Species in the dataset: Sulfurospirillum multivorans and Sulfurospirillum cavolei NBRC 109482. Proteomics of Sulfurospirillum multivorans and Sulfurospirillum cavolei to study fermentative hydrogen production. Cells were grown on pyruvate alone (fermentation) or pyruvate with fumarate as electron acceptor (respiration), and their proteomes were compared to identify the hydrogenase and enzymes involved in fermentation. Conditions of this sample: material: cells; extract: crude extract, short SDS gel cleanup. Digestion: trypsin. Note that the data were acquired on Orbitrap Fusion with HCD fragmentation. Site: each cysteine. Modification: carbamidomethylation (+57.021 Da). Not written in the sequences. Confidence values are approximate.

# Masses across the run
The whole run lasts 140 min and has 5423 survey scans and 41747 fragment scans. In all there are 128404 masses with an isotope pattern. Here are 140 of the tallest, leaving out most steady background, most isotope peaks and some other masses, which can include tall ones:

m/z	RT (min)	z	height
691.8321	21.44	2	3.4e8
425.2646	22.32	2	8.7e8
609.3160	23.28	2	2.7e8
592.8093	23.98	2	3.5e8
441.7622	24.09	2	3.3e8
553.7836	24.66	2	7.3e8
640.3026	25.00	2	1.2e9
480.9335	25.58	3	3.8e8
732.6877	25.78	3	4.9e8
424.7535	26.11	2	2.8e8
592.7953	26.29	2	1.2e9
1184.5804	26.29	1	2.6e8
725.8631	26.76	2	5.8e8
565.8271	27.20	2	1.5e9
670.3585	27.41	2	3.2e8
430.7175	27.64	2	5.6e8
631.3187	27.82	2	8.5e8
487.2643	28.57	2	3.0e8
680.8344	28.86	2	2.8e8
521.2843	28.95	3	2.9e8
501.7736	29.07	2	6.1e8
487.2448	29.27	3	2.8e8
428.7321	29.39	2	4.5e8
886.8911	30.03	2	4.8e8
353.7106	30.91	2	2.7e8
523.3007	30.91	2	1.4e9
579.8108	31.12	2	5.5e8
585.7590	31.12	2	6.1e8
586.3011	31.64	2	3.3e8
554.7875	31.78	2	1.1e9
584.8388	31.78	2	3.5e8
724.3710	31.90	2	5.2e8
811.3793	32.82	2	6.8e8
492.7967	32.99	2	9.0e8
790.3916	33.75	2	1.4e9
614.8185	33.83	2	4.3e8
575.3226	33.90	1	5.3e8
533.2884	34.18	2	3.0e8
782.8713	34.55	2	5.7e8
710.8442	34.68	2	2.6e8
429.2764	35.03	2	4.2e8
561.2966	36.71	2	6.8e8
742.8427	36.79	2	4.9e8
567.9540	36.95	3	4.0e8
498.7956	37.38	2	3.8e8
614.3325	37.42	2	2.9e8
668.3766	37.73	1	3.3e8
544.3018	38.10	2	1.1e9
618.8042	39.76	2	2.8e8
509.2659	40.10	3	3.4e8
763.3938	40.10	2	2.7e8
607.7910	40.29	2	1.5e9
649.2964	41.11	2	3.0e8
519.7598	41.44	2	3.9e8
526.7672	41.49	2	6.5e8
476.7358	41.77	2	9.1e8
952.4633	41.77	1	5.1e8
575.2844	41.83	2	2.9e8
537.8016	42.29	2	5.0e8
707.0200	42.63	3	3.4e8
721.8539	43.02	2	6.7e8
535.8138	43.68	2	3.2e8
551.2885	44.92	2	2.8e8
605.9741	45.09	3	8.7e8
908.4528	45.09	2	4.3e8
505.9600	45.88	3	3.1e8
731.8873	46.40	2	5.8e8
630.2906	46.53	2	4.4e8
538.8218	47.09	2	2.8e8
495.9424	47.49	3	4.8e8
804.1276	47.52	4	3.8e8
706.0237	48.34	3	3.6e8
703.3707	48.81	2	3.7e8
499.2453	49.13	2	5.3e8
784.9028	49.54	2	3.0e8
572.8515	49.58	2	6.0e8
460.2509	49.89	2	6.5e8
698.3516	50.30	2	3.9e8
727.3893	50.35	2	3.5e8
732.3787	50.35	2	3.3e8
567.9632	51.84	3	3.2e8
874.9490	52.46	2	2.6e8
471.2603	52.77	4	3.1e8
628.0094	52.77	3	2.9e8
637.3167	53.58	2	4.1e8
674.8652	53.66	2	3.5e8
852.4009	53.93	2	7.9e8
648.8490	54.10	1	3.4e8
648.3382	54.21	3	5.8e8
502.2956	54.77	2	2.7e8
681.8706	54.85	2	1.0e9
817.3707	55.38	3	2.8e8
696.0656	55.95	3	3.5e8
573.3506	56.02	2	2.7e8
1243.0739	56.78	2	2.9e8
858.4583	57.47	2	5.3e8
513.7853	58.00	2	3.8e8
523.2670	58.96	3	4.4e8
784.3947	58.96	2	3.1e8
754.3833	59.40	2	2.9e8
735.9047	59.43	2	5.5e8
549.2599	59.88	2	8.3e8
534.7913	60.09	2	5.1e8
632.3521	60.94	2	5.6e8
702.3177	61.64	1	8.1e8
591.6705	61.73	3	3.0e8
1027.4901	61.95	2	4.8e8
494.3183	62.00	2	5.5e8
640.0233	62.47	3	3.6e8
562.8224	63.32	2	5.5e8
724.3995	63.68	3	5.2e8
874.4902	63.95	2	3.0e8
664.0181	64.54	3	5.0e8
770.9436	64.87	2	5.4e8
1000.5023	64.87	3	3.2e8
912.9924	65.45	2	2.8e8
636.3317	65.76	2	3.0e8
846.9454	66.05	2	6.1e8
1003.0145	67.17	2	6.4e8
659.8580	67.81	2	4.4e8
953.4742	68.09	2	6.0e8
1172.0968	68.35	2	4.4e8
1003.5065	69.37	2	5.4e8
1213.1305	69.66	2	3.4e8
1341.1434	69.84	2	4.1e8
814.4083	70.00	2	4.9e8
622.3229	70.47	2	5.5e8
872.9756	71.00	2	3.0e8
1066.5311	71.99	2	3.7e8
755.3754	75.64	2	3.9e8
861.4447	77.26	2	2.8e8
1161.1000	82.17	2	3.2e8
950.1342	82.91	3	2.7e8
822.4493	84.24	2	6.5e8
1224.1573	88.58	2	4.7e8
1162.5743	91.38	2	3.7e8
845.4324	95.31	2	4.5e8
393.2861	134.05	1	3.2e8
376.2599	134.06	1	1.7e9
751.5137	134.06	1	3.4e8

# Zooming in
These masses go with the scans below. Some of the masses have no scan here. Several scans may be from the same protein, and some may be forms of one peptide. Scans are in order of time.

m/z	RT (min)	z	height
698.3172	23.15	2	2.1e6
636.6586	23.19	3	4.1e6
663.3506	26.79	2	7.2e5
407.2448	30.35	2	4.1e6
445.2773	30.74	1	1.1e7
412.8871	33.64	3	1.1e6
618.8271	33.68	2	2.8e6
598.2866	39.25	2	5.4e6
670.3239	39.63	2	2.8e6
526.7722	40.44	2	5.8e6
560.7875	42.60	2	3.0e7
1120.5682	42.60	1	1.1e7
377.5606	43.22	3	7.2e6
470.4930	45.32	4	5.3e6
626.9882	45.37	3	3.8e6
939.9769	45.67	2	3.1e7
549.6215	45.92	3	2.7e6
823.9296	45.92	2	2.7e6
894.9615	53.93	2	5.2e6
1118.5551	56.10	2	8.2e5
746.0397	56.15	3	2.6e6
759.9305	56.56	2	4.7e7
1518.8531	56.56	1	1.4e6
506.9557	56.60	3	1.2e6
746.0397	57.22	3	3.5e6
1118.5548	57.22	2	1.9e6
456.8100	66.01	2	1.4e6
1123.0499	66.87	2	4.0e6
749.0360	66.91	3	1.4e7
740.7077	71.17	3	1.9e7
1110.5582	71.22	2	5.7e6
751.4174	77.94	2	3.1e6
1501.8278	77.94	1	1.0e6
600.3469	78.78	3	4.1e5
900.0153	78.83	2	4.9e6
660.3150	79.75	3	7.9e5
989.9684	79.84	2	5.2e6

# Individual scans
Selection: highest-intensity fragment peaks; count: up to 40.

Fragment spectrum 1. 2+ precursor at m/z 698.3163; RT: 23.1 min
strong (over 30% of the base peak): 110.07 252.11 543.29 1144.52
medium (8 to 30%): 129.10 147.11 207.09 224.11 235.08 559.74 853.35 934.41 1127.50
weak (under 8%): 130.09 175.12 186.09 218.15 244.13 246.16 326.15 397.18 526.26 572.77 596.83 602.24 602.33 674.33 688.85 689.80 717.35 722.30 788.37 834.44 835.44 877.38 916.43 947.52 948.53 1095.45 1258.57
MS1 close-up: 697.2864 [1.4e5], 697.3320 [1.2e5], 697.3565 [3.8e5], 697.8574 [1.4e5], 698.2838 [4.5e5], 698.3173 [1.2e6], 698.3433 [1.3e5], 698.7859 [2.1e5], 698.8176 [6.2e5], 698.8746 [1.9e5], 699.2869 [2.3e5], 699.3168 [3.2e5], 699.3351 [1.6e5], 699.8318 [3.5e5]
Potential peptides:
  HNPMQNMPNNAK (confidence 99%)
Source protein: Polysulfide reductase / sulfide dehydrogenase, chain A (SMUL_3282, A0AA86ARK3)
Annotation:
  147.11 y1
  218.15 y2
  543.29 y5
  674.33 y6
  788.37 y7
  916.43 y8
  1144.52 y10
  572.77 y10^2
  1258.57 y11
  252.11 b2
  722.30 b6
  853.35 b7
  129.10 y1-H2O
  130.09 y1-NH3
  526.26 y5-NH3
  1127.50 y10-NH3
  235.08 b2-NH3
  224.11 a2
  689.80 prec-NH3^2
  186.09 internal NA
  326.15 internal PNN
  397.18 internal PNNA
  602.24 internal PMQNM
  110.07 immonium H

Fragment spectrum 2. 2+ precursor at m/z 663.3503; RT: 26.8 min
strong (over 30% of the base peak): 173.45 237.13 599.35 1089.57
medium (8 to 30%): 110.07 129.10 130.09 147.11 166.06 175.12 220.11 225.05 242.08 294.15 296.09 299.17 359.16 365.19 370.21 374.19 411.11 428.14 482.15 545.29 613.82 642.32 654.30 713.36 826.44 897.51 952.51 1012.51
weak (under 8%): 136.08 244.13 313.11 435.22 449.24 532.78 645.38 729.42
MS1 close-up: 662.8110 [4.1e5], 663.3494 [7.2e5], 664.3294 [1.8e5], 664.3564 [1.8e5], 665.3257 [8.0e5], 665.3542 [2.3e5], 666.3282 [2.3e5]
Potential peptides:
  VHHSFVALSSNK (confidence 90%)
Source protein: Type II secretion system protein (SMUL_0594, A0AA86AKF2)
Annotation:
  147.11 y1
  435.22 y4
  952.51 y9
  1089.57 y10
  545.29 y10^2
  613.82 y11^2
  237.13 b2
  374.19 b3
  129.10 y1-H2O
  130.09 y1-NH3
  244.13 y2-NH3
  110.07 immonium H

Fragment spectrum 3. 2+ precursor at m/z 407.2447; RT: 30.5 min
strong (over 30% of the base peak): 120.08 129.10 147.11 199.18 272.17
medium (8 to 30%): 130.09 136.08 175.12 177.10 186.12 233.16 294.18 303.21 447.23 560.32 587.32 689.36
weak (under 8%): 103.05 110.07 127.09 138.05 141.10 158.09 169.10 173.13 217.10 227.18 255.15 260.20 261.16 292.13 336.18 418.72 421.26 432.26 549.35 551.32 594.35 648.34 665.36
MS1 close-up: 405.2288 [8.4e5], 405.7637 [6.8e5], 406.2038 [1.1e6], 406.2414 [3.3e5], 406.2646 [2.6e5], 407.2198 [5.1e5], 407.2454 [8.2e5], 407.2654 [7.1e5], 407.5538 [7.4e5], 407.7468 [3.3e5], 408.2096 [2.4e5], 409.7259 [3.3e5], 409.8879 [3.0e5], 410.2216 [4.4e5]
Potential peptides:
  LITVDPR (confidence 95%)
Source protein: Polysulfide reductase / sulfide dehydrogenase, chain A (SMUL_3282, A0AA86ARK3)
Annotation:
  175.12 y1
  272.17 y2
  587.32 y5
  227.18 b2
  158.09 y1-NH3
  255.15 y2-NH3
  199.18 a2

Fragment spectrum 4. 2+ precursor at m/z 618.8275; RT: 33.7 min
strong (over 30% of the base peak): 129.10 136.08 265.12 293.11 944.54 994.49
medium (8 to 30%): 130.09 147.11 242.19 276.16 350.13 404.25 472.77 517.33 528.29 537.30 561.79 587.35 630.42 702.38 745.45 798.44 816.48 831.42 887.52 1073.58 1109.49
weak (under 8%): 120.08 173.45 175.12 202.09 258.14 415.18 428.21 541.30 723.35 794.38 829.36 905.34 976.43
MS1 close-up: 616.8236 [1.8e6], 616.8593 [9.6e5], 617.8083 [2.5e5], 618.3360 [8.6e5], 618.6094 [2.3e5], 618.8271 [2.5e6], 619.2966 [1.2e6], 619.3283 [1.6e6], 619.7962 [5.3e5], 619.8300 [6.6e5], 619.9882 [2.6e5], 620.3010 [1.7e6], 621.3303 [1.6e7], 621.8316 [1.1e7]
Potential peptides:
  YEGAADILKEK (confidence 99%)
Source protein: Polysulfide reductase / sulfide dehydrogenase, chain A (SMUL_3282, A0AA86ARK3)
Annotation:
  147.11 y1
  276.16 y2
  404.25 y3
  517.33 y4
  630.42 y5
  745.45 y6
  816.48 y7
  887.52 y8
  944.54 y9
  472.77 y9^2
  1073.58 y10
  537.30 y10^2
  293.11 b2
  350.13 b3
  129.10 y1-H2O
  130.09 y1-NH3
  258.14 y2-H2O
  528.29 y10-H2O^2
  265.12 a2
  242.19 internal LK
  136.08 immonium Y

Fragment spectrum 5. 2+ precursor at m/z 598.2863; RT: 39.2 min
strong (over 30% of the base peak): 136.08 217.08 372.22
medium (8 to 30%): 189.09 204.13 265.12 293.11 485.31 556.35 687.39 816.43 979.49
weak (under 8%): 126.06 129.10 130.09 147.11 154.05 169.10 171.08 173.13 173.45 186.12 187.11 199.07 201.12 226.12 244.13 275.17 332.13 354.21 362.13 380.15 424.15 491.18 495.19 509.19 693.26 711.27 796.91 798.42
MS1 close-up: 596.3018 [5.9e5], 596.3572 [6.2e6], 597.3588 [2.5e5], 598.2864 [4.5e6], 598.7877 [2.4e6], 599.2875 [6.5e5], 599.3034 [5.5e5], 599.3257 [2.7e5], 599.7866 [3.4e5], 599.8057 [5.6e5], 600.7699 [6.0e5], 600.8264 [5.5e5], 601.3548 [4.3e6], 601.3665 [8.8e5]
Potential peptides:
  SEYEMAIPAGK (confidence 99%)
Source protein: Polysulfide reductase / sulfide dehydrogenase, chain A (SMUL_3282, A0AA86ARK3)
Annotation:
  147.11 y1
  204.13 y2
  275.17 y3
  372.22 y4
  485.31 y5
  556.35 y6
  687.39 y7
  816.43 y8
  979.49 y9
  217.08 b2
  380.15 b3
  509.19 b4
  711.27 b6
  129.10 y1-H2O
  130.09 y1-NH3
  186.12 y2-H2O
  187.11 y2-NH3
  354.21 y4-H2O
  798.42 y8-H2O
  199.07 b2-H2O
  362.13 b3-H2O
  491.18 b4-H2O
  693.26 b6-H2O
  189.09 a2
  169.10 internal PA
  226.12 internal PAG
  265.12 internal EY-CO
  293.11 internal EY
  332.13 internal EMA
  424.15 internal YEM
  495.19 internal YEMA
  136.08 immonium Y

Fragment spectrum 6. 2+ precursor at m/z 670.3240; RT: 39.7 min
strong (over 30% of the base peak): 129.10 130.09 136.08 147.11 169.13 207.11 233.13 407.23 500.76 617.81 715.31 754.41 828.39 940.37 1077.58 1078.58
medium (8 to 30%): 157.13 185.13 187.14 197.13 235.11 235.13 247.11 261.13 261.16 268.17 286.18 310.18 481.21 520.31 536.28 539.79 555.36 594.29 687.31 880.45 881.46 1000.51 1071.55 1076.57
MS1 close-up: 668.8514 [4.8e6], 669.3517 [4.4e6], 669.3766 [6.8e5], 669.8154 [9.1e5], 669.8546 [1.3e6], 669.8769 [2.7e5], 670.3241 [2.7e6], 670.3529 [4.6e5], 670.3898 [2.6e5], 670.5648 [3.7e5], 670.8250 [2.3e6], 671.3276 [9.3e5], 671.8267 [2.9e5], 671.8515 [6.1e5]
Potential peptides:
  IATLCEMCVNK via the M+1 peak (confidence 75%)
  something unlisted (confidence 25%)
Source protein: Polysulfide reductase / sulfide dehydrogenase, chain A (SMUL_3282, A0AA86ARK3), if the peptide is right
Annotation:
  147.11 y1
  261.16 y2
  940.37 y7
  185.13 b2
  286.18 b3
  129.10 y1-H2O
  130.09 y1-NH3
  268.17 b3-H2O
  157.13 a2

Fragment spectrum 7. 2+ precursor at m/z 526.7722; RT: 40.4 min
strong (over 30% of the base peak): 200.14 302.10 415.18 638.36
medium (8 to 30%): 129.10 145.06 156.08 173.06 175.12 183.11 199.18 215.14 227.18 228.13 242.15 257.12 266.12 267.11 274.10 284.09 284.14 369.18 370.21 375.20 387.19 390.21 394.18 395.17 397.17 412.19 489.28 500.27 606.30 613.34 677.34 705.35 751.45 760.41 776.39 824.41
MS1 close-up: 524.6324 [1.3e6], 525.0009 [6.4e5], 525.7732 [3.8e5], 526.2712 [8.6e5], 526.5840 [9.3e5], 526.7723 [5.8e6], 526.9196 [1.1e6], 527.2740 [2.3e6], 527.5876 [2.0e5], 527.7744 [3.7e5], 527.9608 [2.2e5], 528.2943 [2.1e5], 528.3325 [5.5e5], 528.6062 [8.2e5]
Potential peptides:
  DGEKGSGKFK (confidence 55%)
  NLFAGNM[+15.9949]LR via the M+1 peak (confidence 20%)
  something unlisted (confidence 25%)
Another sequence also explains some of the peaks.
Source protein: Polysulfide reductase / sulfide dehydrogenase, chain A (SMUL_3282, A0AA86ARK3), if the peptide is right
Annotation, taking the likeliest candidate:
  751.45 y7
  173.06 b2
  302.10 b3
  129.10 y1-H2O
  284.09 b3-H2O
  145.06 a2
  274.10 a3
Likely also present: EASDASQIASEVSQR/3 at m/z 526.59, with y1 175.12, y3 390.21, y4 489.28, y6 705.35, y7 776.39

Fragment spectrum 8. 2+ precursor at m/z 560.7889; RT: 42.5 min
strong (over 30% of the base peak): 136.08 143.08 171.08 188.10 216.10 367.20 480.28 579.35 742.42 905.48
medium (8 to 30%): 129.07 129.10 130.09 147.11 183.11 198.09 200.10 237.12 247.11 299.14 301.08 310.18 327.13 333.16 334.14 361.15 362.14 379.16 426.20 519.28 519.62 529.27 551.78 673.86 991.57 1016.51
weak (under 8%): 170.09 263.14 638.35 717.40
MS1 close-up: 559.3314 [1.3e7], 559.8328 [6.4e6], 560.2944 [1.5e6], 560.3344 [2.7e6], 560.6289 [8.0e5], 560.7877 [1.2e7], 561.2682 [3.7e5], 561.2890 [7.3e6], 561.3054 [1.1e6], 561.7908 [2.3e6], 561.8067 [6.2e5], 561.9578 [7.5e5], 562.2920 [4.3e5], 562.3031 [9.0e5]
Potential peptides:
  NTYYVIGYK (confidence 99%)
Source protein: Type II secretion system protein (SMUL_0594, A0AA86AKF2)
Annotation:
  147.11 y1
  310.18 y2
  367.20 y3
  480.28 y4
  579.35 y5
  742.42 y6
  905.48 y7
  216.10 b2
  379.16 b3
  129.10 y1-H2O
  130.09 y1-NH3
  198.09 b2-H2O
  361.15 b3-H2O
  362.14 b3-NH3
  188.10 a2
  551.78 prec-H2O^2
  263.14 internal YV
  299.14 internal YY-CO
  327.13 internal YY
  426.20 internal YYV
  136.08 immonium Y

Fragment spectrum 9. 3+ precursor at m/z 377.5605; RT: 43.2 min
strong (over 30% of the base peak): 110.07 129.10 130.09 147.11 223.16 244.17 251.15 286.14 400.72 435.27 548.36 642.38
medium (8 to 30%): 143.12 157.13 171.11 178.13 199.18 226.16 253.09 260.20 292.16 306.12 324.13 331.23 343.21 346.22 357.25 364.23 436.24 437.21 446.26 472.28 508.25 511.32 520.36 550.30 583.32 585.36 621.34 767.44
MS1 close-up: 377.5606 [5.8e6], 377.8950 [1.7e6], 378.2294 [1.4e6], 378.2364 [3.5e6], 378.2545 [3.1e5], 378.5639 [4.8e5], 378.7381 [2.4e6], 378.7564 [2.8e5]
Potential peptides:
  HLLALHDALK (confidence 85%)
  HLIALHDALK (confidence 15%)
These differ only by I and L, which have the same mass.
Source protein: Type II secretion system protein (SMUL_0594, A0AA86AKF2)
Annotation, taking the likeliest candidate:
  147.11 y1
  260.20 y2
  331.23 y3
  446.26 y4
  583.32 y5
  292.16 y5^2
  767.44 y7
  251.15 b2
  364.23 b3
  435.27 b4
  548.36 b5
  343.21 b6^2
  400.72 b7^2
  436.24 b8^2
  129.10 y1-H2O
  130.09 y1-NH3
  346.22 b3-H2O
  223.16 a2
  520.36 a5
  253.09 internal HD
  324.13 internal HDA
  437.21 internal ALHD
  110.07 immonium H

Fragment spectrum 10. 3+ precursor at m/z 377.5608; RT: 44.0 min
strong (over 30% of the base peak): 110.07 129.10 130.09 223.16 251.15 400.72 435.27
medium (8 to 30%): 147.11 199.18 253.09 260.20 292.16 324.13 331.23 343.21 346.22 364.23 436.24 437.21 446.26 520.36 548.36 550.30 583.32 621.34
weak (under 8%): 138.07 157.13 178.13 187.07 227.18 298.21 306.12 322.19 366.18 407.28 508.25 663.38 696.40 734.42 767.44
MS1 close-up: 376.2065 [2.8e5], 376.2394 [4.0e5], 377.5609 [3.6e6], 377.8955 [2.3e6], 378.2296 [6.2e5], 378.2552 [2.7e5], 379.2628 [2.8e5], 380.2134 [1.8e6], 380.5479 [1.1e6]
Same precursor as scan 9. The peaks in common include that scan's b8^2, y1, y2, y3, y4, y5, y5^2 and y7.
Potential peptides:
  HLLALHDALK (confidence 85%)
  HLIALHDALK (confidence 15%)
These differ only by I and L, which have the same mass.
Source protein: Type II secretion system protein (SMUL_0594, A0AA86AKF2)
Annotation, taking the likeliest candidate:
  147.11 y1
  260.20 y2
  331.23 y3
  446.26 y4
  583.32 y5
  292.16 y5^2
  696.40 y6
  767.44 y7
  251.15 b2
  364.23 b3
  435.27 b4
  548.36 b5
  343.21 b6^2
  400.72 b7^2
  436.24 b8^2
  129.10 y1-H2O
  130.09 y1-NH3
  346.22 b3-H2O
  223.16 a2
  407.28 a4
  520.36 a5
  187.07 internal DA
  199.18 internal LL-CO
  227.18 internal LL
  253.09 internal HD
  298.21 internal LLA
  322.19 internal ALH
  324.13 internal HDA
  366.18 internal LHD
  437.21 internal ALHD
  110.07 immonium H

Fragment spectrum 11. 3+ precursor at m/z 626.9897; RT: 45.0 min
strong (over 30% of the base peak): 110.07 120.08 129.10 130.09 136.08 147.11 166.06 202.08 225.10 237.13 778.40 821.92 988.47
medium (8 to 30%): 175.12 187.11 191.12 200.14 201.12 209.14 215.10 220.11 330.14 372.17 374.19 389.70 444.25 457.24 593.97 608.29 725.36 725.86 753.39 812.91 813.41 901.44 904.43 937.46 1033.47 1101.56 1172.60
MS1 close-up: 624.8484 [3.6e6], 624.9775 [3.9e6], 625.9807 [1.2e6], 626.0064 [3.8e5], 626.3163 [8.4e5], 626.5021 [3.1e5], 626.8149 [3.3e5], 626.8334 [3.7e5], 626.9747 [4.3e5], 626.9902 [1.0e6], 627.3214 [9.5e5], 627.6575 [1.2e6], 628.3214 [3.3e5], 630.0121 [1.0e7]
Against scan 2, this peptide measures about 553.26 Da heavier. Shared peaks include scan 2's b2, b3 and y1. Shifted by that mass, divided by the ion's charge: that scan's y4 to 988.47 (y8 here), y10^2 to 821.92 (y14^2 here).
Potential peptides:
  VHHSFVALSSNKDYFK (confidence 99%)
Source protein: Type II secretion system protein (SMUL_0594, A0AA86AKF2)
Annotation:
  147.11 y1
  457.24 y3
  901.44 y7
  988.47 y8
  1101.56 y9
  1172.60 y10
  753.39 y13^2
  821.92 y14^2
  593.97 y15^3
  237.13 b2
  374.19 b3
  608.29 b5
  778.40 b7
  389.70 b7^2
  129.10 y1-H2O
  130.09 y1-NH3
  812.91 y14-H2O^2
  209.14 a2
  201.12 internal LS
  202.08 internal SN
  225.10 internal HS
  372.17 internal HSF
  110.07 immonium H
  120.08 immonium F
  136.08 immonium Y
  813.41 y14-H2O^2 iso1

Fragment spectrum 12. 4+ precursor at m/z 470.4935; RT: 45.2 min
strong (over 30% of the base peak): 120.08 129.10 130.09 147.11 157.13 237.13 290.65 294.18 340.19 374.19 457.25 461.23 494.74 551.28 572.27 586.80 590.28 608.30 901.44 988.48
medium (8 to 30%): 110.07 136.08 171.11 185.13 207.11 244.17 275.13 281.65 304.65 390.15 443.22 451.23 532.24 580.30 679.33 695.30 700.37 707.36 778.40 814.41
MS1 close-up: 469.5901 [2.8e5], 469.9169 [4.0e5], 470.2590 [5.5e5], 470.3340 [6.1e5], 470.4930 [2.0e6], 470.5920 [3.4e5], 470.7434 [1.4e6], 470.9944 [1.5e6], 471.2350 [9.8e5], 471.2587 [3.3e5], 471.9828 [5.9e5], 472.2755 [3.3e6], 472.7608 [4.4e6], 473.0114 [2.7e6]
Same neutral mass as scan 11, in a different charge state and at about the same time. Recurring here: scan 11's b2, b3, b5, b7, y1, y3, y7 and y8.
Potential peptides:
  VHHSFVALSSNKDYFK (confidence 99%)
Source protein: Type II secretion system protein (SMUL_0594, A0AA86AKF2)
Annotation:
  147.11 y1
  294.18 y2
  457.25 y3
  572.27 y4
  700.37 y5
  814.41 y6
  901.44 y7
  451.23 y7^2
  988.48 y8
  494.74 y8^2
  551.28 y9^2
  586.80 y10^2
  237.13 b2
  374.19 b3
  461.23 b4
  608.30 b5
  304.65 b5^2
  707.36 b6
  778.40 b7
  129.10 y1-H2O
  130.09 y1-NH3
  443.22 b4-H2O
  590.28 b5-H2O
  580.30 a5
  157.13 internal AL-CO
  171.11 internal VA
  185.13 internal AL
  275.13 internal HH
  110.07 immonium H
  120.08 immonium F
  136.08 immonium Y

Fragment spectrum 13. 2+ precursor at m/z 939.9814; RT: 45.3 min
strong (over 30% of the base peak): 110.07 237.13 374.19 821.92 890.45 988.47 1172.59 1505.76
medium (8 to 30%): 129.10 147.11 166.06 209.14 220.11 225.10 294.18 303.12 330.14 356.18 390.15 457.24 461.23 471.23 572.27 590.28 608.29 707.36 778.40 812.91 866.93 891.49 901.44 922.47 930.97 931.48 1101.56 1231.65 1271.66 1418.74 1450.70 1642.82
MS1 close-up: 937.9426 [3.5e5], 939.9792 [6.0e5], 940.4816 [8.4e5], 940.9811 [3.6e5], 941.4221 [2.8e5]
The same neutral mass as scan 11, in a different charge state and at about the same time. The peaks in common include scan 11's b7, y1, y3, y7, y8, y9, y10 and y14^2.
Potential peptides:
  VHHSFVALSSNKDYFK (confidence 99%)
Source protein: Type II secretion system protein (SMUL_0594, A0AA86AKF2)
Annotation:
  147.11 y1
  294.18 y2
  457.24 y3
  572.27 y4
  901.44 y7
  988.47 y8
  1101.56 y9
  1172.59 y10
  1271.66 y11
  1418.74 y12
  1505.76 y13
  1642.82 y14
  821.92 y14^2
  890.45 y15^2
  237.13 b2
  374.19 b3
  461.23 b4
  608.29 b5
  707.36 b6
  778.40 b7
  891.49 b8
  866.93 b15^2
  129.10 y1-H2O
  812.91 y14-H2O^2
  356.18 b3-H2O
  590.28 b5-H2O
  209.14 a2
  930.97 prec-H2O^2
  225.10 internal HS
  471.23 internal HSFV
  110.07 immonium H
  931.48 prec-H2O^2 iso1

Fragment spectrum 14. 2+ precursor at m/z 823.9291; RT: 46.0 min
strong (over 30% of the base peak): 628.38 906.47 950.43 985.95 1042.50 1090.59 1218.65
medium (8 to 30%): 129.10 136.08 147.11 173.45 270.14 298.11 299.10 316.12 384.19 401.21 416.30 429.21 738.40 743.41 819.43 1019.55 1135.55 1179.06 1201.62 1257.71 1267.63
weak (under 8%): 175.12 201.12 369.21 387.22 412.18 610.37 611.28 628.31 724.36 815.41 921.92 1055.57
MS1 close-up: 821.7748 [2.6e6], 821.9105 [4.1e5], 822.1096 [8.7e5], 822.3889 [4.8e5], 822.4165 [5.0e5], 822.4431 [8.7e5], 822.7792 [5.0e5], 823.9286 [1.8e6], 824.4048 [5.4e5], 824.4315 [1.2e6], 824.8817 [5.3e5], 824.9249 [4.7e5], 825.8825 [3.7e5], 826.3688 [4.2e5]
Potential peptides:
  GNSGIQALYDPDRLK (confidence 99%)
Source protein: Polysulfide reductase / sulfide dehydrogenase, chain A (SMUL_3282, A0AA86ARK3)
Annotation:
  147.11 y1
  416.30 y3
  628.38 y5
  743.41 y6
  906.47 y7
  1019.55 y8
  1090.59 y9
  1218.65 y10
  738.40 y13^2
  316.12 b4
  429.21 b5
  628.31 b7
  129.10 y1-H2O
  610.37 y5-H2O
  1201.62 y10-NH3
  298.11 b4-H2O
  299.10 b4-NH3
  412.18 b5-NH3
  611.28 b7-NH3
  724.36 b8-NH3
  401.21 a5
  815.41 prec-NH3^2
  136.08 immonium Y

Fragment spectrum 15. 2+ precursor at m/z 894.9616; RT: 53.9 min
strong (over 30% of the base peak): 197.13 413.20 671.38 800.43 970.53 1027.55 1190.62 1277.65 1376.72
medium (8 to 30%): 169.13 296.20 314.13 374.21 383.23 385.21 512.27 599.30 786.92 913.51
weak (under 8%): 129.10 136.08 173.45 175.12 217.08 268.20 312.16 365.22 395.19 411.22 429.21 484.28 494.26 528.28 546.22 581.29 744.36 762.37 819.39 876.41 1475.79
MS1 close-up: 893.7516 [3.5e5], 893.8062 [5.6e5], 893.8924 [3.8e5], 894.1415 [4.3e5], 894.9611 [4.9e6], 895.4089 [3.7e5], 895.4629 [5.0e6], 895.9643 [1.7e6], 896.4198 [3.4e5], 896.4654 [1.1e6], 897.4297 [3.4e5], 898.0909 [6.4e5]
Potential peptides:
  TDPVVSYGGIEPSIAQR (confidence 99%)
Source protein: Polysulfide reductase / sulfide dehydrogenase, chain A (SMUL_3282, A0AA86ARK3)
Annotation:
  175.12 y1
  374.21 y3
  671.38 y6
  800.43 y7
  913.51 y8
  970.53 y9
  1027.55 y10
  1190.62 y11
  1277.65 y12
  1376.72 y13
  1475.79 y14
  786.92 y15^2
  217.08 b2
  314.13 b3
  413.20 b4
  512.27 b5
  599.30 b6
  762.37 b7
  819.39 b8
  876.41 b9
  395.19 b4-H2O
  494.26 b5-H2O
  581.29 b6-H2O
  744.36 b7-H2O
  385.21 a4
  484.28 a5
  169.13 internal PV-CO
  197.13 internal PV
  296.20 internal PVV
  312.16 internal DPV
  383.23 internal PVVS
  411.22 internal DPVV
  136.08 immonium Y

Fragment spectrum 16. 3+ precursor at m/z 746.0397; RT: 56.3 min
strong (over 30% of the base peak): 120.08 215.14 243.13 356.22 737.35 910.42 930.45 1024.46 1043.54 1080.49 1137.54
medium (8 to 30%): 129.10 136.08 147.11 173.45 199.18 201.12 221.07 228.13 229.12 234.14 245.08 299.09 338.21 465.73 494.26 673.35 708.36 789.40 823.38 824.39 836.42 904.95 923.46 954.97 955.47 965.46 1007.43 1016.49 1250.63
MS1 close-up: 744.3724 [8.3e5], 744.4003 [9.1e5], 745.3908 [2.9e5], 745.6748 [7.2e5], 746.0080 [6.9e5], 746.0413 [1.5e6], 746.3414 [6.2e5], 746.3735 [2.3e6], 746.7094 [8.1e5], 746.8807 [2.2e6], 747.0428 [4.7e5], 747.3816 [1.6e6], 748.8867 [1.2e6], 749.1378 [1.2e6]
Potential peptides:
  IKNEATSADLIDEVNEM[+15.9949]ISK (confidence 90%)
Source protein: Type II secretion system protein (SMUL_0594, A0AA86AKF2)
Annotation:
  147.11 y1
  234.14 y2
  494.26 y4
  737.35 y6
  836.42 y7
  965.46 y8
  1080.49 y9
  930.45 b9
  465.73 b9^2
  1043.54 b10
  129.10 y1-H2O
  673.35 y6-CH4SO
  1016.49 y9-CH4SO
Likely also present: ELLLNSDGEEFVK/2 at m/z 746.88, with b2 243.13, b3 356.22, y6 708.36, y7 823.38, y8 910.42, y9 1024.46, y10 1137.54, y11 1250.63

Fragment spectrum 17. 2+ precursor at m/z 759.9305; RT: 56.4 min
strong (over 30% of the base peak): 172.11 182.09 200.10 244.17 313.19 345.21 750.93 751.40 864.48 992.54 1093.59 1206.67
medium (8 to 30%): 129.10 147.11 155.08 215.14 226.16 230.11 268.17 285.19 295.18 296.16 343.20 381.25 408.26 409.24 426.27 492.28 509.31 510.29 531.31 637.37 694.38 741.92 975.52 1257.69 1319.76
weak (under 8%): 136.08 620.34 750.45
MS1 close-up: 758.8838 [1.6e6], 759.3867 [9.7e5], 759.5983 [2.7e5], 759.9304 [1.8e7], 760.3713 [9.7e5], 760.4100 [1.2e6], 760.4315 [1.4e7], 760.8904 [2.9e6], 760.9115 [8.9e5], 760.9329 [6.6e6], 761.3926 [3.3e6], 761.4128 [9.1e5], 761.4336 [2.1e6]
Potential peptides:
  QAILTQLGYSVTPK (confidence 99%)
Source protein: Type II secretion system protein (SMUL_0594, A0AA86AKF2)
Annotation:
  147.11 y1
  244.17 y2
  345.21 y3
  531.31 y5
  694.38 y6
  751.40 y7
  864.48 y8
  992.54 y9
  1093.59 y10
  1206.67 y11
  1319.76 y12
  200.10 b2
  313.19 b3
  426.27 b4
  129.10 y1-H2O
  226.16 y2-H2O
  975.52 y9-NH3
  182.09 b2-H2O
  295.18 b3-H2O
  296.16 b3-NH3
  408.26 b4-H2O
  409.24 b4-NH3
  509.31 b5-H2O
  510.29 b5-NH3
  637.37 b6-H2O
  750.45 b7-H2O
  1257.69 b12-H2O
  172.11 a2
  285.19 a3
  750.93 prec-H2O^2
  215.14 internal LT
  230.11 internal TQ
  343.20 internal LTQ
  136.08 immonium Y

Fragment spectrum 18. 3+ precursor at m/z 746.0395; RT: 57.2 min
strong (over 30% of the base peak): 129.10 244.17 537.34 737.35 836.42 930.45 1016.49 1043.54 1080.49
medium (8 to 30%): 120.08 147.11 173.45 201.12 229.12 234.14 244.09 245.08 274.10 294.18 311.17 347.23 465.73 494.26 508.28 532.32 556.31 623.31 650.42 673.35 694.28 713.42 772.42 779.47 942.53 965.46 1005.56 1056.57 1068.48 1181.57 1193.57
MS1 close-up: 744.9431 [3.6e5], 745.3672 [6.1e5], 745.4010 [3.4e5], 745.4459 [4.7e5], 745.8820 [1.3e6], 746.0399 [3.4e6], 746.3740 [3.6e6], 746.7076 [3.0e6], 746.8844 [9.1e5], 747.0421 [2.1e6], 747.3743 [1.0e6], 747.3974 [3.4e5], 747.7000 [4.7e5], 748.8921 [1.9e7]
Same precursor as scan 16. Recurring here: that scan's b10, y1, y2, y4, y6, y7, y8 and y9.
Potential peptides:
  IKNEATSADLIDEVNEM[+15.9949]ISK (confidence 99%)
Source protein: Type II secretion system protein (SMUL_0594, A0AA86AKF2)
Annotation:
  147.11 y1
  234.14 y2
  347.23 y3
  494.26 y4
  623.31 y5
  737.35 y6
  836.42 y7
  965.46 y8
  1080.49 y9
  1193.57 y10
  556.31 b5
  930.45 b9
  465.73 b9^2
  1043.54 b10
  129.10 y1-H2O
  673.35 y6-CH4SO
  772.42 y7-CH4SO
  1016.49 y9-CH4SO
  201.12 internal IS
  229.12 internal DL
  244.09 internal NE
  245.08 internal DE
  274.10 internal SAD

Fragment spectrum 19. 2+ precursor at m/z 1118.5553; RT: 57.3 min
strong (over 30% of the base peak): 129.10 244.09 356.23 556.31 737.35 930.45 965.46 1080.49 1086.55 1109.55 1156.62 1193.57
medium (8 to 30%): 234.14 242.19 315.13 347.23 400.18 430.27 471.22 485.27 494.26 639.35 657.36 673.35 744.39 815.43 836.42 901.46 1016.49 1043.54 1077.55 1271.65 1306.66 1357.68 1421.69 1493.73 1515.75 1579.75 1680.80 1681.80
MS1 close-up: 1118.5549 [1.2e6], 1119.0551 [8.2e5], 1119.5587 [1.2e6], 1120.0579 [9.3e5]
Same neutral mass as scan 18, in a different charge state and at about the same time. Shared peaks include scan 18's y2, y3, y4, y6, y7, y8, y9 and y10.
Potential peptides:
  IKNEATSADLIDEVNEM[+15.9949]ISK (confidence 99%)
Source protein: Type II secretion system protein (SMUL_0594, A0AA86AKF2)
Annotation:
  234.14 y2
  347.23 y3
  494.26 y4
  737.35 y6
  836.42 y7
  965.46 y8
  1080.49 y9
  1193.57 y10
  1306.66 y11
  1421.69 y12
  1579.75 y14
  1680.80 y15
  242.19 b2
  356.23 b3
  485.27 b4
  556.31 b5
  657.36 b6
  744.39 b7
  815.43 b8
  930.45 b9
  1043.54 b10
  1156.62 b11
  1271.65 b12
  129.10 y1-H2O
  430.27 y4-CH4SO
  673.35 y6-CH4SO
  901.46 y8-CH4SO
  1016.49 y9-CH4SO
  1357.68 y12-CH4SO
  1515.75 y14-CH4SO
  639.35 b6-H2O
  1086.55 prec-CH4SO^2
  1109.55 prec-H2O^2
  244.09 internal NE
  315.13 internal NEA
  1681.80 y15 iso1

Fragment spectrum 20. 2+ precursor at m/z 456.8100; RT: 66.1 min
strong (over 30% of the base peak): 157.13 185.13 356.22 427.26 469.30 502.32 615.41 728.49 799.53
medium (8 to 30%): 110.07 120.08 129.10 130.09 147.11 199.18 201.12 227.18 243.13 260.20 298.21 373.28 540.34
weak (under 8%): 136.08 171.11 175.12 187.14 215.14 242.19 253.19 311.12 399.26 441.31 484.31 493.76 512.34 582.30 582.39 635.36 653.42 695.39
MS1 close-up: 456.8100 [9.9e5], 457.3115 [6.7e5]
Potential peptides:
  IAIIELLK (confidence 99%)
Source protein: Protein kinase domain-containing protein (SMUL_1366, A0AA86E2B8)
Annotation:
  147.11 y1
  260.20 y2
  373.28 y3
  502.32 y4
  615.41 y5
  728.49 y6
  799.53 y7
  185.13 b2
  298.21 b3
  540.34 b5
  653.42 b6
  129.10 y1-H2O
  130.09 y1-NH3
  242.19 y2-H2O
  484.31 y4-H2O
  157.13 a2
  512.34 a5
  199.18 internal II-CO
  215.14 internal IE-CO
  227.18 internal II
  243.13 internal IE
  356.22 internal IIE
  427.26 internal AIIE
  469.30 internal IIEL

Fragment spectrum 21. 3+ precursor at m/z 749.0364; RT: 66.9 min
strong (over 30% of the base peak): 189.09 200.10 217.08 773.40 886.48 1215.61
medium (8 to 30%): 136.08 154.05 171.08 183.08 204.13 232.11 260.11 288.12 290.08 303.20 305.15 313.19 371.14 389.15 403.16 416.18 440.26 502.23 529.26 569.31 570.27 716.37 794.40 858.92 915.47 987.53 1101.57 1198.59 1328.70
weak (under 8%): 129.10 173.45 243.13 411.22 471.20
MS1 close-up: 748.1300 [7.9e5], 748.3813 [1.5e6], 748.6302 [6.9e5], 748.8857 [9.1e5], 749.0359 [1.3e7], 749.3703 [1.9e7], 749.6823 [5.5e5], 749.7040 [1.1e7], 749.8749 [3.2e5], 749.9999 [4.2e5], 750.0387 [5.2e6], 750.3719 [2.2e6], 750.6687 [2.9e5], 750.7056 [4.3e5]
Potential peptides:
  SEAQLECVINNTIGFEHVGK (confidence 99%)
Source protein: Type II secretion system protein (SMUL_0594, A0AA86AKF2)
Annotation:
  204.13 y2
  303.20 y3
  440.26 y4
  569.31 y5
  716.37 y6
  773.40 y7
  886.48 y8
  987.53 y9
  1101.57 y10
  1215.61 y11
  1328.70 y12
  794.40 y14^2
  858.92 y15^2
  915.47 y16^2
  217.08 b2
  288.12 b3
  416.18 b4
  529.26 b5
  129.10 y1-H2O
  1198.59 y11-NH3
  189.09 a2
  200.10 internal AQ
  232.11 internal CV-CO
  243.13 internal LE
  260.11 internal CV
  290.08 internal EC
  313.19 internal AQL
  371.14 internal ECV-H2O
  389.15 internal ECV
  403.16 internal LEC
  471.20 internal GFEH
  502.23 internal LECV

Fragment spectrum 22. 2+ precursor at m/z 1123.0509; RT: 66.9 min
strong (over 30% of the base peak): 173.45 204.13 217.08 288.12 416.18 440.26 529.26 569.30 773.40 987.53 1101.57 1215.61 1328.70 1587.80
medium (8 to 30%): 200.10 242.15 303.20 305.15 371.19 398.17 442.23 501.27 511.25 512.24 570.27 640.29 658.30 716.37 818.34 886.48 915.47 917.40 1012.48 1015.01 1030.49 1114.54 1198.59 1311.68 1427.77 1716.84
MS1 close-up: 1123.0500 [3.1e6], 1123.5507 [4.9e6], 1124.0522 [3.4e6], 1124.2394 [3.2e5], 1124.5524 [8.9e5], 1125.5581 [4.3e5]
The same neutral mass as scan 21, in a different charge state and at about the same time. The peaks in common include scan 21's y6, y7, y8, y9, y10, y11, y12 and y16^2.
Potential peptides:
  SEAQLECVINNTIGFEHVGK (confidence 99%)
Source protein: Type II secretion system protein (SMUL_0594, A0AA86AKF2)
Annotation:
  204.13 y2
  303.20 y3
  440.26 y4
  569.30 y5
  716.37 y6
  773.40 y7
  886.48 y8
  987.53 y9
  1101.57 y10
  1215.61 y11
  1328.70 y12
  1427.77 y13
  1587.80 y14
  1716.84 y15
  915.47 y16^2
  1015.01 y18^2
  217.08 b2
  288.12 b3
  416.18 b4
  529.26 b5
  658.30 b6
  818.34 b7
  917.40 b8
  1030.49 b9
  1198.59 y11-NH3
  1311.68 y12-NH3
  398.17 b4-H2O
  511.25 b5-H2O
  512.24 b5-NH3
  640.29 b6-H2O
  1012.48 b9-H2O
  501.27 a5
  1114.54 prec-NH3^2
  200.10 internal AQ
  242.15 internal QL
  371.19 internal QLE
  442.23 internal EAQL

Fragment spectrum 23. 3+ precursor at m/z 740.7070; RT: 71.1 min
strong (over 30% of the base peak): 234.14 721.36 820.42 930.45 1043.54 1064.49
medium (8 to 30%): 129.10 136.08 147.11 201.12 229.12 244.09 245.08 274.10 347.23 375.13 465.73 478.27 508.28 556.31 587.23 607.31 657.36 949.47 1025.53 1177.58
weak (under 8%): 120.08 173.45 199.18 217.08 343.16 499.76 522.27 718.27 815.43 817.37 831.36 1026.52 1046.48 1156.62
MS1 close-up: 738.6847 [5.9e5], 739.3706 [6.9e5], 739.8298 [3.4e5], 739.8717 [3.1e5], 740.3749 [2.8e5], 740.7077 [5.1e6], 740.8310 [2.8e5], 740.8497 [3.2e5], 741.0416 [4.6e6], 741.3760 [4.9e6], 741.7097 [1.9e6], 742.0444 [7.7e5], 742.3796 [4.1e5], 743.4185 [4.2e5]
Relative to scan 19, this peptide measures about 16.00 Da lighter. Recurring here: scan 19's b5, b6, b8, b9, b10, b11, y2 and y3. Shifted by that mass: scan 19's y4 to 478.27, y6 to 721.36, y7 to 820.42, y8 to 949.47, y9 to 1064.49.
Potential peptides:
  IKNEATSADLIDEVNEMISK (confidence 99%)
Source protein: Type II secretion system protein (SMUL_0594, A0AA86AKF2)
Annotation:
  147.11 y1
  234.14 y2
  347.23 y3
  478.27 y4
  607.31 y5
  721.36 y6
  820.42 y7
  949.47 y8
  1064.49 y9
  1177.58 y10
  556.31 b5
  657.36 b6
  815.43 b8
  930.45 b9
  465.73 b9^2
  1043.54 b10
  522.27 b10^2
  1156.62 b11
  129.10 y1-H2O
  1046.48 y9-H2O
  1025.53 b10-H2O
  1026.52 b10-NH3
  201.12 internal IS
  217.08 internal DE-CO
  229.12 internal DL
  244.09 internal NE
  245.08 internal DE
  274.10 internal SAD
  343.16 internal EVN
  375.13 internal NEM

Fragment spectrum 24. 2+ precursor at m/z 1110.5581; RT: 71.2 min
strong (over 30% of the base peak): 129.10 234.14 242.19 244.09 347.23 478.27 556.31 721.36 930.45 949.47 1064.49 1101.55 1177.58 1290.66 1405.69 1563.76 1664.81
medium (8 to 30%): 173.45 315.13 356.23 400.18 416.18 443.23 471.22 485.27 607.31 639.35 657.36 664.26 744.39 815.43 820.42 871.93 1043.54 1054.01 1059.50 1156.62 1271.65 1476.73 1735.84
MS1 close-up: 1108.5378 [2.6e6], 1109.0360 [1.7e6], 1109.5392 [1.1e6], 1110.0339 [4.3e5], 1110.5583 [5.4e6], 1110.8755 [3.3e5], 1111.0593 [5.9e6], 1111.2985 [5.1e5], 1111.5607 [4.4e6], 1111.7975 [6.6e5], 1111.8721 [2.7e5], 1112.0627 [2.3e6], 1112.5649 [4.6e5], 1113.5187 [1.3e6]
The same neutral mass as scan 23, in a different charge state and at about the same time. Shared peaks include that scan's y3, y4, y5, y6, y7, y8, y9 and y10.
Potential peptides:
  IKNEATSADLIDEVNEMISK (confidence 99%)
Source protein: Type II secretion system protein (SMUL_0594, A0AA86AKF2)
Annotation:
  234.14 y2
  347.23 y3
  478.27 y4
  607.31 y5
  721.36 y6
  820.42 y7
  949.47 y8
  1064.49 y9
  1177.58 y10
  1290.66 y11
  1405.69 y12
  1476.73 y13
  1563.76 y14
  1664.81 y15
  1735.84 y16
  1054.01 y19^2
  242.19 b2
  356.23 b3
  485.27 b4
  556.31 b5
  657.36 b6
  744.39 b7
  815.43 b8
  930.45 b9
  1043.54 b10
  1156.62 b11
  1271.65 b12
  871.93 b16^2
  129.10 y1-H2O
  639.35 b6-H2O
  1101.55 prec-H2O^2
  244.09 internal NE
  315.13 internal NEA
  416.18 internal NEAT
  443.23 internal KNEA

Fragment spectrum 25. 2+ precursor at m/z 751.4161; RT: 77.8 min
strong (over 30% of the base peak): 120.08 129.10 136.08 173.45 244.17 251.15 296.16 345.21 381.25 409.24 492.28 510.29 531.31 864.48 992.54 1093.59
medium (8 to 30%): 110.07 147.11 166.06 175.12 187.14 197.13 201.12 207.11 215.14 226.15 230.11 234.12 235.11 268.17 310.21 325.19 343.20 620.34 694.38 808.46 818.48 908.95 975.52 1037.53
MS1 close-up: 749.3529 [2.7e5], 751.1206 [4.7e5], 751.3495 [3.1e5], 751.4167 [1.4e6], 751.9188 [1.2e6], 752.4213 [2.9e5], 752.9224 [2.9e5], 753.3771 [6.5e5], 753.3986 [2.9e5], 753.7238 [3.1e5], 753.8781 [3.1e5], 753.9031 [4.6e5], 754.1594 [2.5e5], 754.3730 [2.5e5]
Compared with scan 17, this peptide measures about 17.03 Da lighter. The peaks in common include scan 17's y1, y2, y3, y5, y6, y8, y9 and y10. Moved by the same mass: scan 17's b3 to 296.16, b4 to 409.24.
Potential peptides:
  [-17.0265]-QAILTQLGYSVTPK (confidence 99%)
Source protein: Type II secretion system protein (SMUL_0594, A0AA86AKF2)
Annotation:
  147.11 y1
  244.17 y2
  345.21 y3
  531.31 y5
  694.38 y6
  864.48 y8
  992.54 y9
  1093.59 y10
  296.16 b3
  409.24 b4
  510.29 b5
  808.46 b8
  129.10 y1-H2O
  226.15 y2-H2O
  975.52 y9-NH3
  492.28 b5-H2O
  620.34 b6-H2O
  268.17 a3
  381.25 a4
  187.14 internal LT-CO
  197.13 internal LT-H2O
  201.12 internal VT
  215.14 internal LT
  230.11 internal TQ
  325.19 internal LTQ-H2O
  343.20 internal LTQ
  136.08 immonium Y

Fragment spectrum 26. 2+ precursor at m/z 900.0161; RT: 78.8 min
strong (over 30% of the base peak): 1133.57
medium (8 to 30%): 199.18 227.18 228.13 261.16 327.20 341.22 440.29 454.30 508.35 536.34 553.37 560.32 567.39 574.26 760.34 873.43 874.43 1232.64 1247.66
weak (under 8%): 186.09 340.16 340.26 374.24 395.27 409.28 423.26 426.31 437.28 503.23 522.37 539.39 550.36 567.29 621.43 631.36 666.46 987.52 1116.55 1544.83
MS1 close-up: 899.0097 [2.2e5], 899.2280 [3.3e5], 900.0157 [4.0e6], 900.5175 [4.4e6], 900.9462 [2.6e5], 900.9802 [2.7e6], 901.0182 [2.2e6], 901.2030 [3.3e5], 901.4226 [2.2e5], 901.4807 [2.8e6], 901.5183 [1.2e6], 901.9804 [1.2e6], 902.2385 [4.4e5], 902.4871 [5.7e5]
Potential peptides:
  LLLNLVPQNYAWINK (confidence 99%)
Source protein: Polysulfide reductase / sulfide dehydrogenase, chain A (SMUL_3282, A0AA86ARK3)
Annotation:
  261.16 y2
  374.24 y3
  560.32 y4
  631.36 y5
  1133.57 y9
  567.29 y9^2
  1232.64 y10
  227.18 b2
  340.26 b3
  454.30 b4
  567.39 b5
  666.46 b6
  1116.55 y9-NH3
  437.28 b4-NH3
  550.36 b5-NH3
  199.18 a2
  426.31 a4
  539.39 a5
  228.13 internal LN
  327.20 internal NLV
  340.16 internal PQN
  341.22 internal LLN
  440.29 internal LNLV
  503.23 internal PQNY
  574.26 internal PQNYA
  760.34 internal PQNYAW
Likely also present: ANAPSIIFIDEIDAVGR/2 at m/z 900.98, with b2 186.09, y8 874.43, y9 987.52, y11 1247.66, y14 1544.83

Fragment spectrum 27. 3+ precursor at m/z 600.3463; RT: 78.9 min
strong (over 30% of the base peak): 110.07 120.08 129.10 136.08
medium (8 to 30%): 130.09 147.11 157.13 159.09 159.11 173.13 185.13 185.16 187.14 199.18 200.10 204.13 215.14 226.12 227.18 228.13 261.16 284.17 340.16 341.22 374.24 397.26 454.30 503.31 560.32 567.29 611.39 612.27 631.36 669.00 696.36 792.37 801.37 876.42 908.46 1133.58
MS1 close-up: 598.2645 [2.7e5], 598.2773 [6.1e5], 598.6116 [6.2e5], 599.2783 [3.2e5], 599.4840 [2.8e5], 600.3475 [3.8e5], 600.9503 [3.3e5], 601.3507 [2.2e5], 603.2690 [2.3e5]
Same neutral mass as scan 26, at another charge and at about the same time. Shared peaks include that scan's b2, b4, y2, y3, y4, y5, y9 and y9^2.
Potential peptides:
  LLLNLVPQNYAWINK (confidence 99%)
Source protein: Polysulfide reductase / sulfide dehydrogenase, chain A (SMUL_3282, A0AA86ARK3)
Annotation:
  147.11 y1
  261.16 y2
  374.24 y3
  560.32 y4
  631.36 y5
  908.46 y7
  1133.58 y9
  567.29 y9^2
  227.18 b2
  454.30 b4
  129.10 y1-H2O
  130.09 y1-NH3
  199.18 a2
  340.16 internal PQN
  341.22 internal LLN
  136.08 immonium Y
  159.09 immonium W

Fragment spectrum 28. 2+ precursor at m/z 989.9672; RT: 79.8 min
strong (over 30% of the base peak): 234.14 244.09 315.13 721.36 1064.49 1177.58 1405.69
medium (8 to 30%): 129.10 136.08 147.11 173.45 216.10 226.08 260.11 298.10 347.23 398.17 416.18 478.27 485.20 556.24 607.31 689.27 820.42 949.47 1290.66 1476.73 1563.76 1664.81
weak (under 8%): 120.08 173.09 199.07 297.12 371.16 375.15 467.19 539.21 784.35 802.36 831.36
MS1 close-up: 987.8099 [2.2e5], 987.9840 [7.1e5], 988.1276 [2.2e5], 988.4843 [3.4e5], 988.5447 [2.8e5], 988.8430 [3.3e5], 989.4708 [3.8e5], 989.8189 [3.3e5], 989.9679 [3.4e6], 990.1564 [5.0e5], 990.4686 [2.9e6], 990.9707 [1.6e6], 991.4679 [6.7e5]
Against scan 23, the neutral mass is about 241.18 Da lighter. The peaks in common include scan 23's y3, y4, y5, y6, y7, y8, y9 and y10. Shifted by that mass: that scan's b5 to 315.13 (b3 here), b6 to 416.18 (b4 here), b9 to 689.27 (b7 here), b10 to 802.36 (b8 here).
Potential peptides:
  NEATSADLIDEVNEMISK (confidence 98%)
Source protein: Type II secretion system protein (SMUL_0594, A0AA86AKF2)
Annotation:
  147.11 y1
  234.14 y2
  347.23 y3
  478.27 y4
  607.31 y5
  721.36 y6
  820.42 y7
  949.47 y8
  1064.49 y9
  1177.58 y10
  1290.66 y11
  1405.69 y12
  1476.73 y13
  1563.76 y14
  1664.81 y15
  244.09 b2
  315.13 b3
  416.18 b4
  689.27 b7
  802.36 b8
  129.10 y1-H2O
  226.08 b2-H2O
  297.12 b3-H2O
  298.10 b3-NH3
  398.17 b4-H2O
  485.20 b5-H2O
  556.24 b6-H2O
  784.35 b8-H2O
  216.10 a2
  173.09 internal AT
  375.15 internal TSAD

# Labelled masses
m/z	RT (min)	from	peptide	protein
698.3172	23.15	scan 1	HNPMQNMPNNAK	Polysulfide reductase / sulfide dehydrogenase, chain A (A0AA86ARK3)
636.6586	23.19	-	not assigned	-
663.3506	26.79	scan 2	VHHSFVALSSNK	Type II secretion system protein (A0AA86AKF2)
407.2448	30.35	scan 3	LITVDPR	Polysulfide reductase / sulfide dehydrogenase, chain A (A0AA86ARK3)
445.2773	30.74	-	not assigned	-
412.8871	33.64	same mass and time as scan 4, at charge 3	YEGAADILKEK	Polysulfide reductase / sulfide dehydrogenase, chain A (A0AA86ARK3)
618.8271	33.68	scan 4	YEGAADILKEK	Polysulfide reductase / sulfide dehydrogenase, chain A (A0AA86ARK3)
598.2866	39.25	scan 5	SEYEMAIPAGK	Polysulfide reductase / sulfide dehydrogenase, chain A (A0AA86ARK3)
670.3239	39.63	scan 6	IATLCEMCVNK via the M+1 peak (uncertain)	Polysulfide reductase / sulfide dehydrogenase, chain A (A0AA86ARK3), if the peptide is right
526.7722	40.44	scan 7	DGEKGSGKFK (uncertain)	Polysulfide reductase / sulfide dehydrogenase, chain A (A0AA86ARK3), if the peptide is right
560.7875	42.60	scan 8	NTYYVIGYK	Type II secretion system protein (A0AA86AKF2)
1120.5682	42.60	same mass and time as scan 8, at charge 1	NTYYVIGYK	Type II secretion system protein (A0AA86AKF2)
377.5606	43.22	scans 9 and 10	HLLALHDALK	Type II secretion system protein (A0AA86AKF2)
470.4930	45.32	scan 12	VHHSFVALSSNKDYFK	Type II secretion system protein (A0AA86AKF2)
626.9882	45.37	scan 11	VHHSFVALSSNKDYFK	Type II secretion system protein (A0AA86AKF2)
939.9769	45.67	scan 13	VHHSFVALSSNKDYFK	Type II secretion system protein (A0AA86AKF2)
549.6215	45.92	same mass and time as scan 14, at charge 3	GNSGIQALYDPDRLK	Polysulfide reductase / sulfide dehydrogenase, chain A (A0AA86ARK3)
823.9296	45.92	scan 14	GNSGIQALYDPDRLK	Polysulfide reductase / sulfide dehydrogenase, chain A (A0AA86ARK3)
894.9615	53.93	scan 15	TDPVVSYGGIEPSIAQR	Polysulfide reductase / sulfide dehydrogenase, chain A (A0AA86ARK3)
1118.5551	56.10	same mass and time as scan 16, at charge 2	IKNEATSADLIDEVNEM[+15.9949]ISK	Type II secretion system protein (A0AA86AKF2)
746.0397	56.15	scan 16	IKNEATSADLIDEVNEM[+15.9949]ISK	Type II secretion system protein (A0AA86AKF2)
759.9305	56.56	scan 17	QAILTQLGYSVTPK	Type II secretion system protein (A0AA86AKF2)
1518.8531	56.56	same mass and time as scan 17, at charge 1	QAILTQLGYSVTPK	Type II secretion system protein (A0AA86AKF2)
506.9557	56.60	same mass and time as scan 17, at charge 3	QAILTQLGYSVTPK	Type II secretion system protein (A0AA86AKF2)
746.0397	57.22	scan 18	IKNEATSADLIDEVNEM[+15.9949]ISK	Type II secretion system protein (A0AA86AKF2)
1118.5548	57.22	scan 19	IKNEATSADLIDEVNEM[+15.9949]ISK	Type II secretion system protein (A0AA86AKF2)
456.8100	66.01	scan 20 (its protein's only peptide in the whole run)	IAIIELLK	Protein kinase domain-containing protein (A0AA86E2B8) (rests on one peptide)
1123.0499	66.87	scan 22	SEAQLECVINNTIGFEHVGK	Type II secretion system protein (A0AA86AKF2)
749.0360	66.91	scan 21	SEAQLECVINNTIGFEHVGK	Type II secretion system protein (A0AA86AKF2)
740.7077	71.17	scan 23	IKNEATSADLIDEVNEMISK	Type II secretion system protein (A0AA86AKF2)
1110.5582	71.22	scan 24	IKNEATSADLIDEVNEMISK	Type II secretion system protein (A0AA86AKF2)
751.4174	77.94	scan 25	[-17.0265]-QAILTQLGYSVTPK	Type II secretion system protein (A0AA86AKF2)
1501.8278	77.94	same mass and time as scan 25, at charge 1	[-17.0265]-QAILTQLGYSVTPK	Type II secretion system protein (A0AA86AKF2)
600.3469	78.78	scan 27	LLLNLVPQNYAWINK	Polysulfide reductase / sulfide dehydrogenase, chain A (A0AA86ARK3)
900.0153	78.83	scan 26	LLLNLVPQNYAWINK	Polysulfide reductase / sulfide dehydrogenase, chain A (A0AA86ARK3)
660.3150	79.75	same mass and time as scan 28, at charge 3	NEATSADLIDEVNEMISK	Type II secretion system protein (A0AA86AKF2)
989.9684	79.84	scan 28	NEATSADLIDEVNEMISK	Type II secretion system protein (A0AA86AKF2)

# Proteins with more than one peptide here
- Scans 1, 3, 4, 5, 14, 15, 26 and 27: 7 peptides of Polysulfide reductase / sulfide dehydrogenase, chain A (SMUL_3282, A0AA86ARK3). These scans cover residues 90-104, 236-242, 432-443, 481-497, 573-583, 646-656 and 677-691 of its 779 residues. Scans 6 and 7 may belong here too.
- Scans 2, 8, 9, 10, 11, 12, 13, 16, 17, 18, 19, 21, 22, 23, 24, 25 and 28: 8 peptides of Type II secretion system protein (SMUL_0594, A0AA86AKF2). These scans cover residues 4-83 and 99-107 of its 107 residues.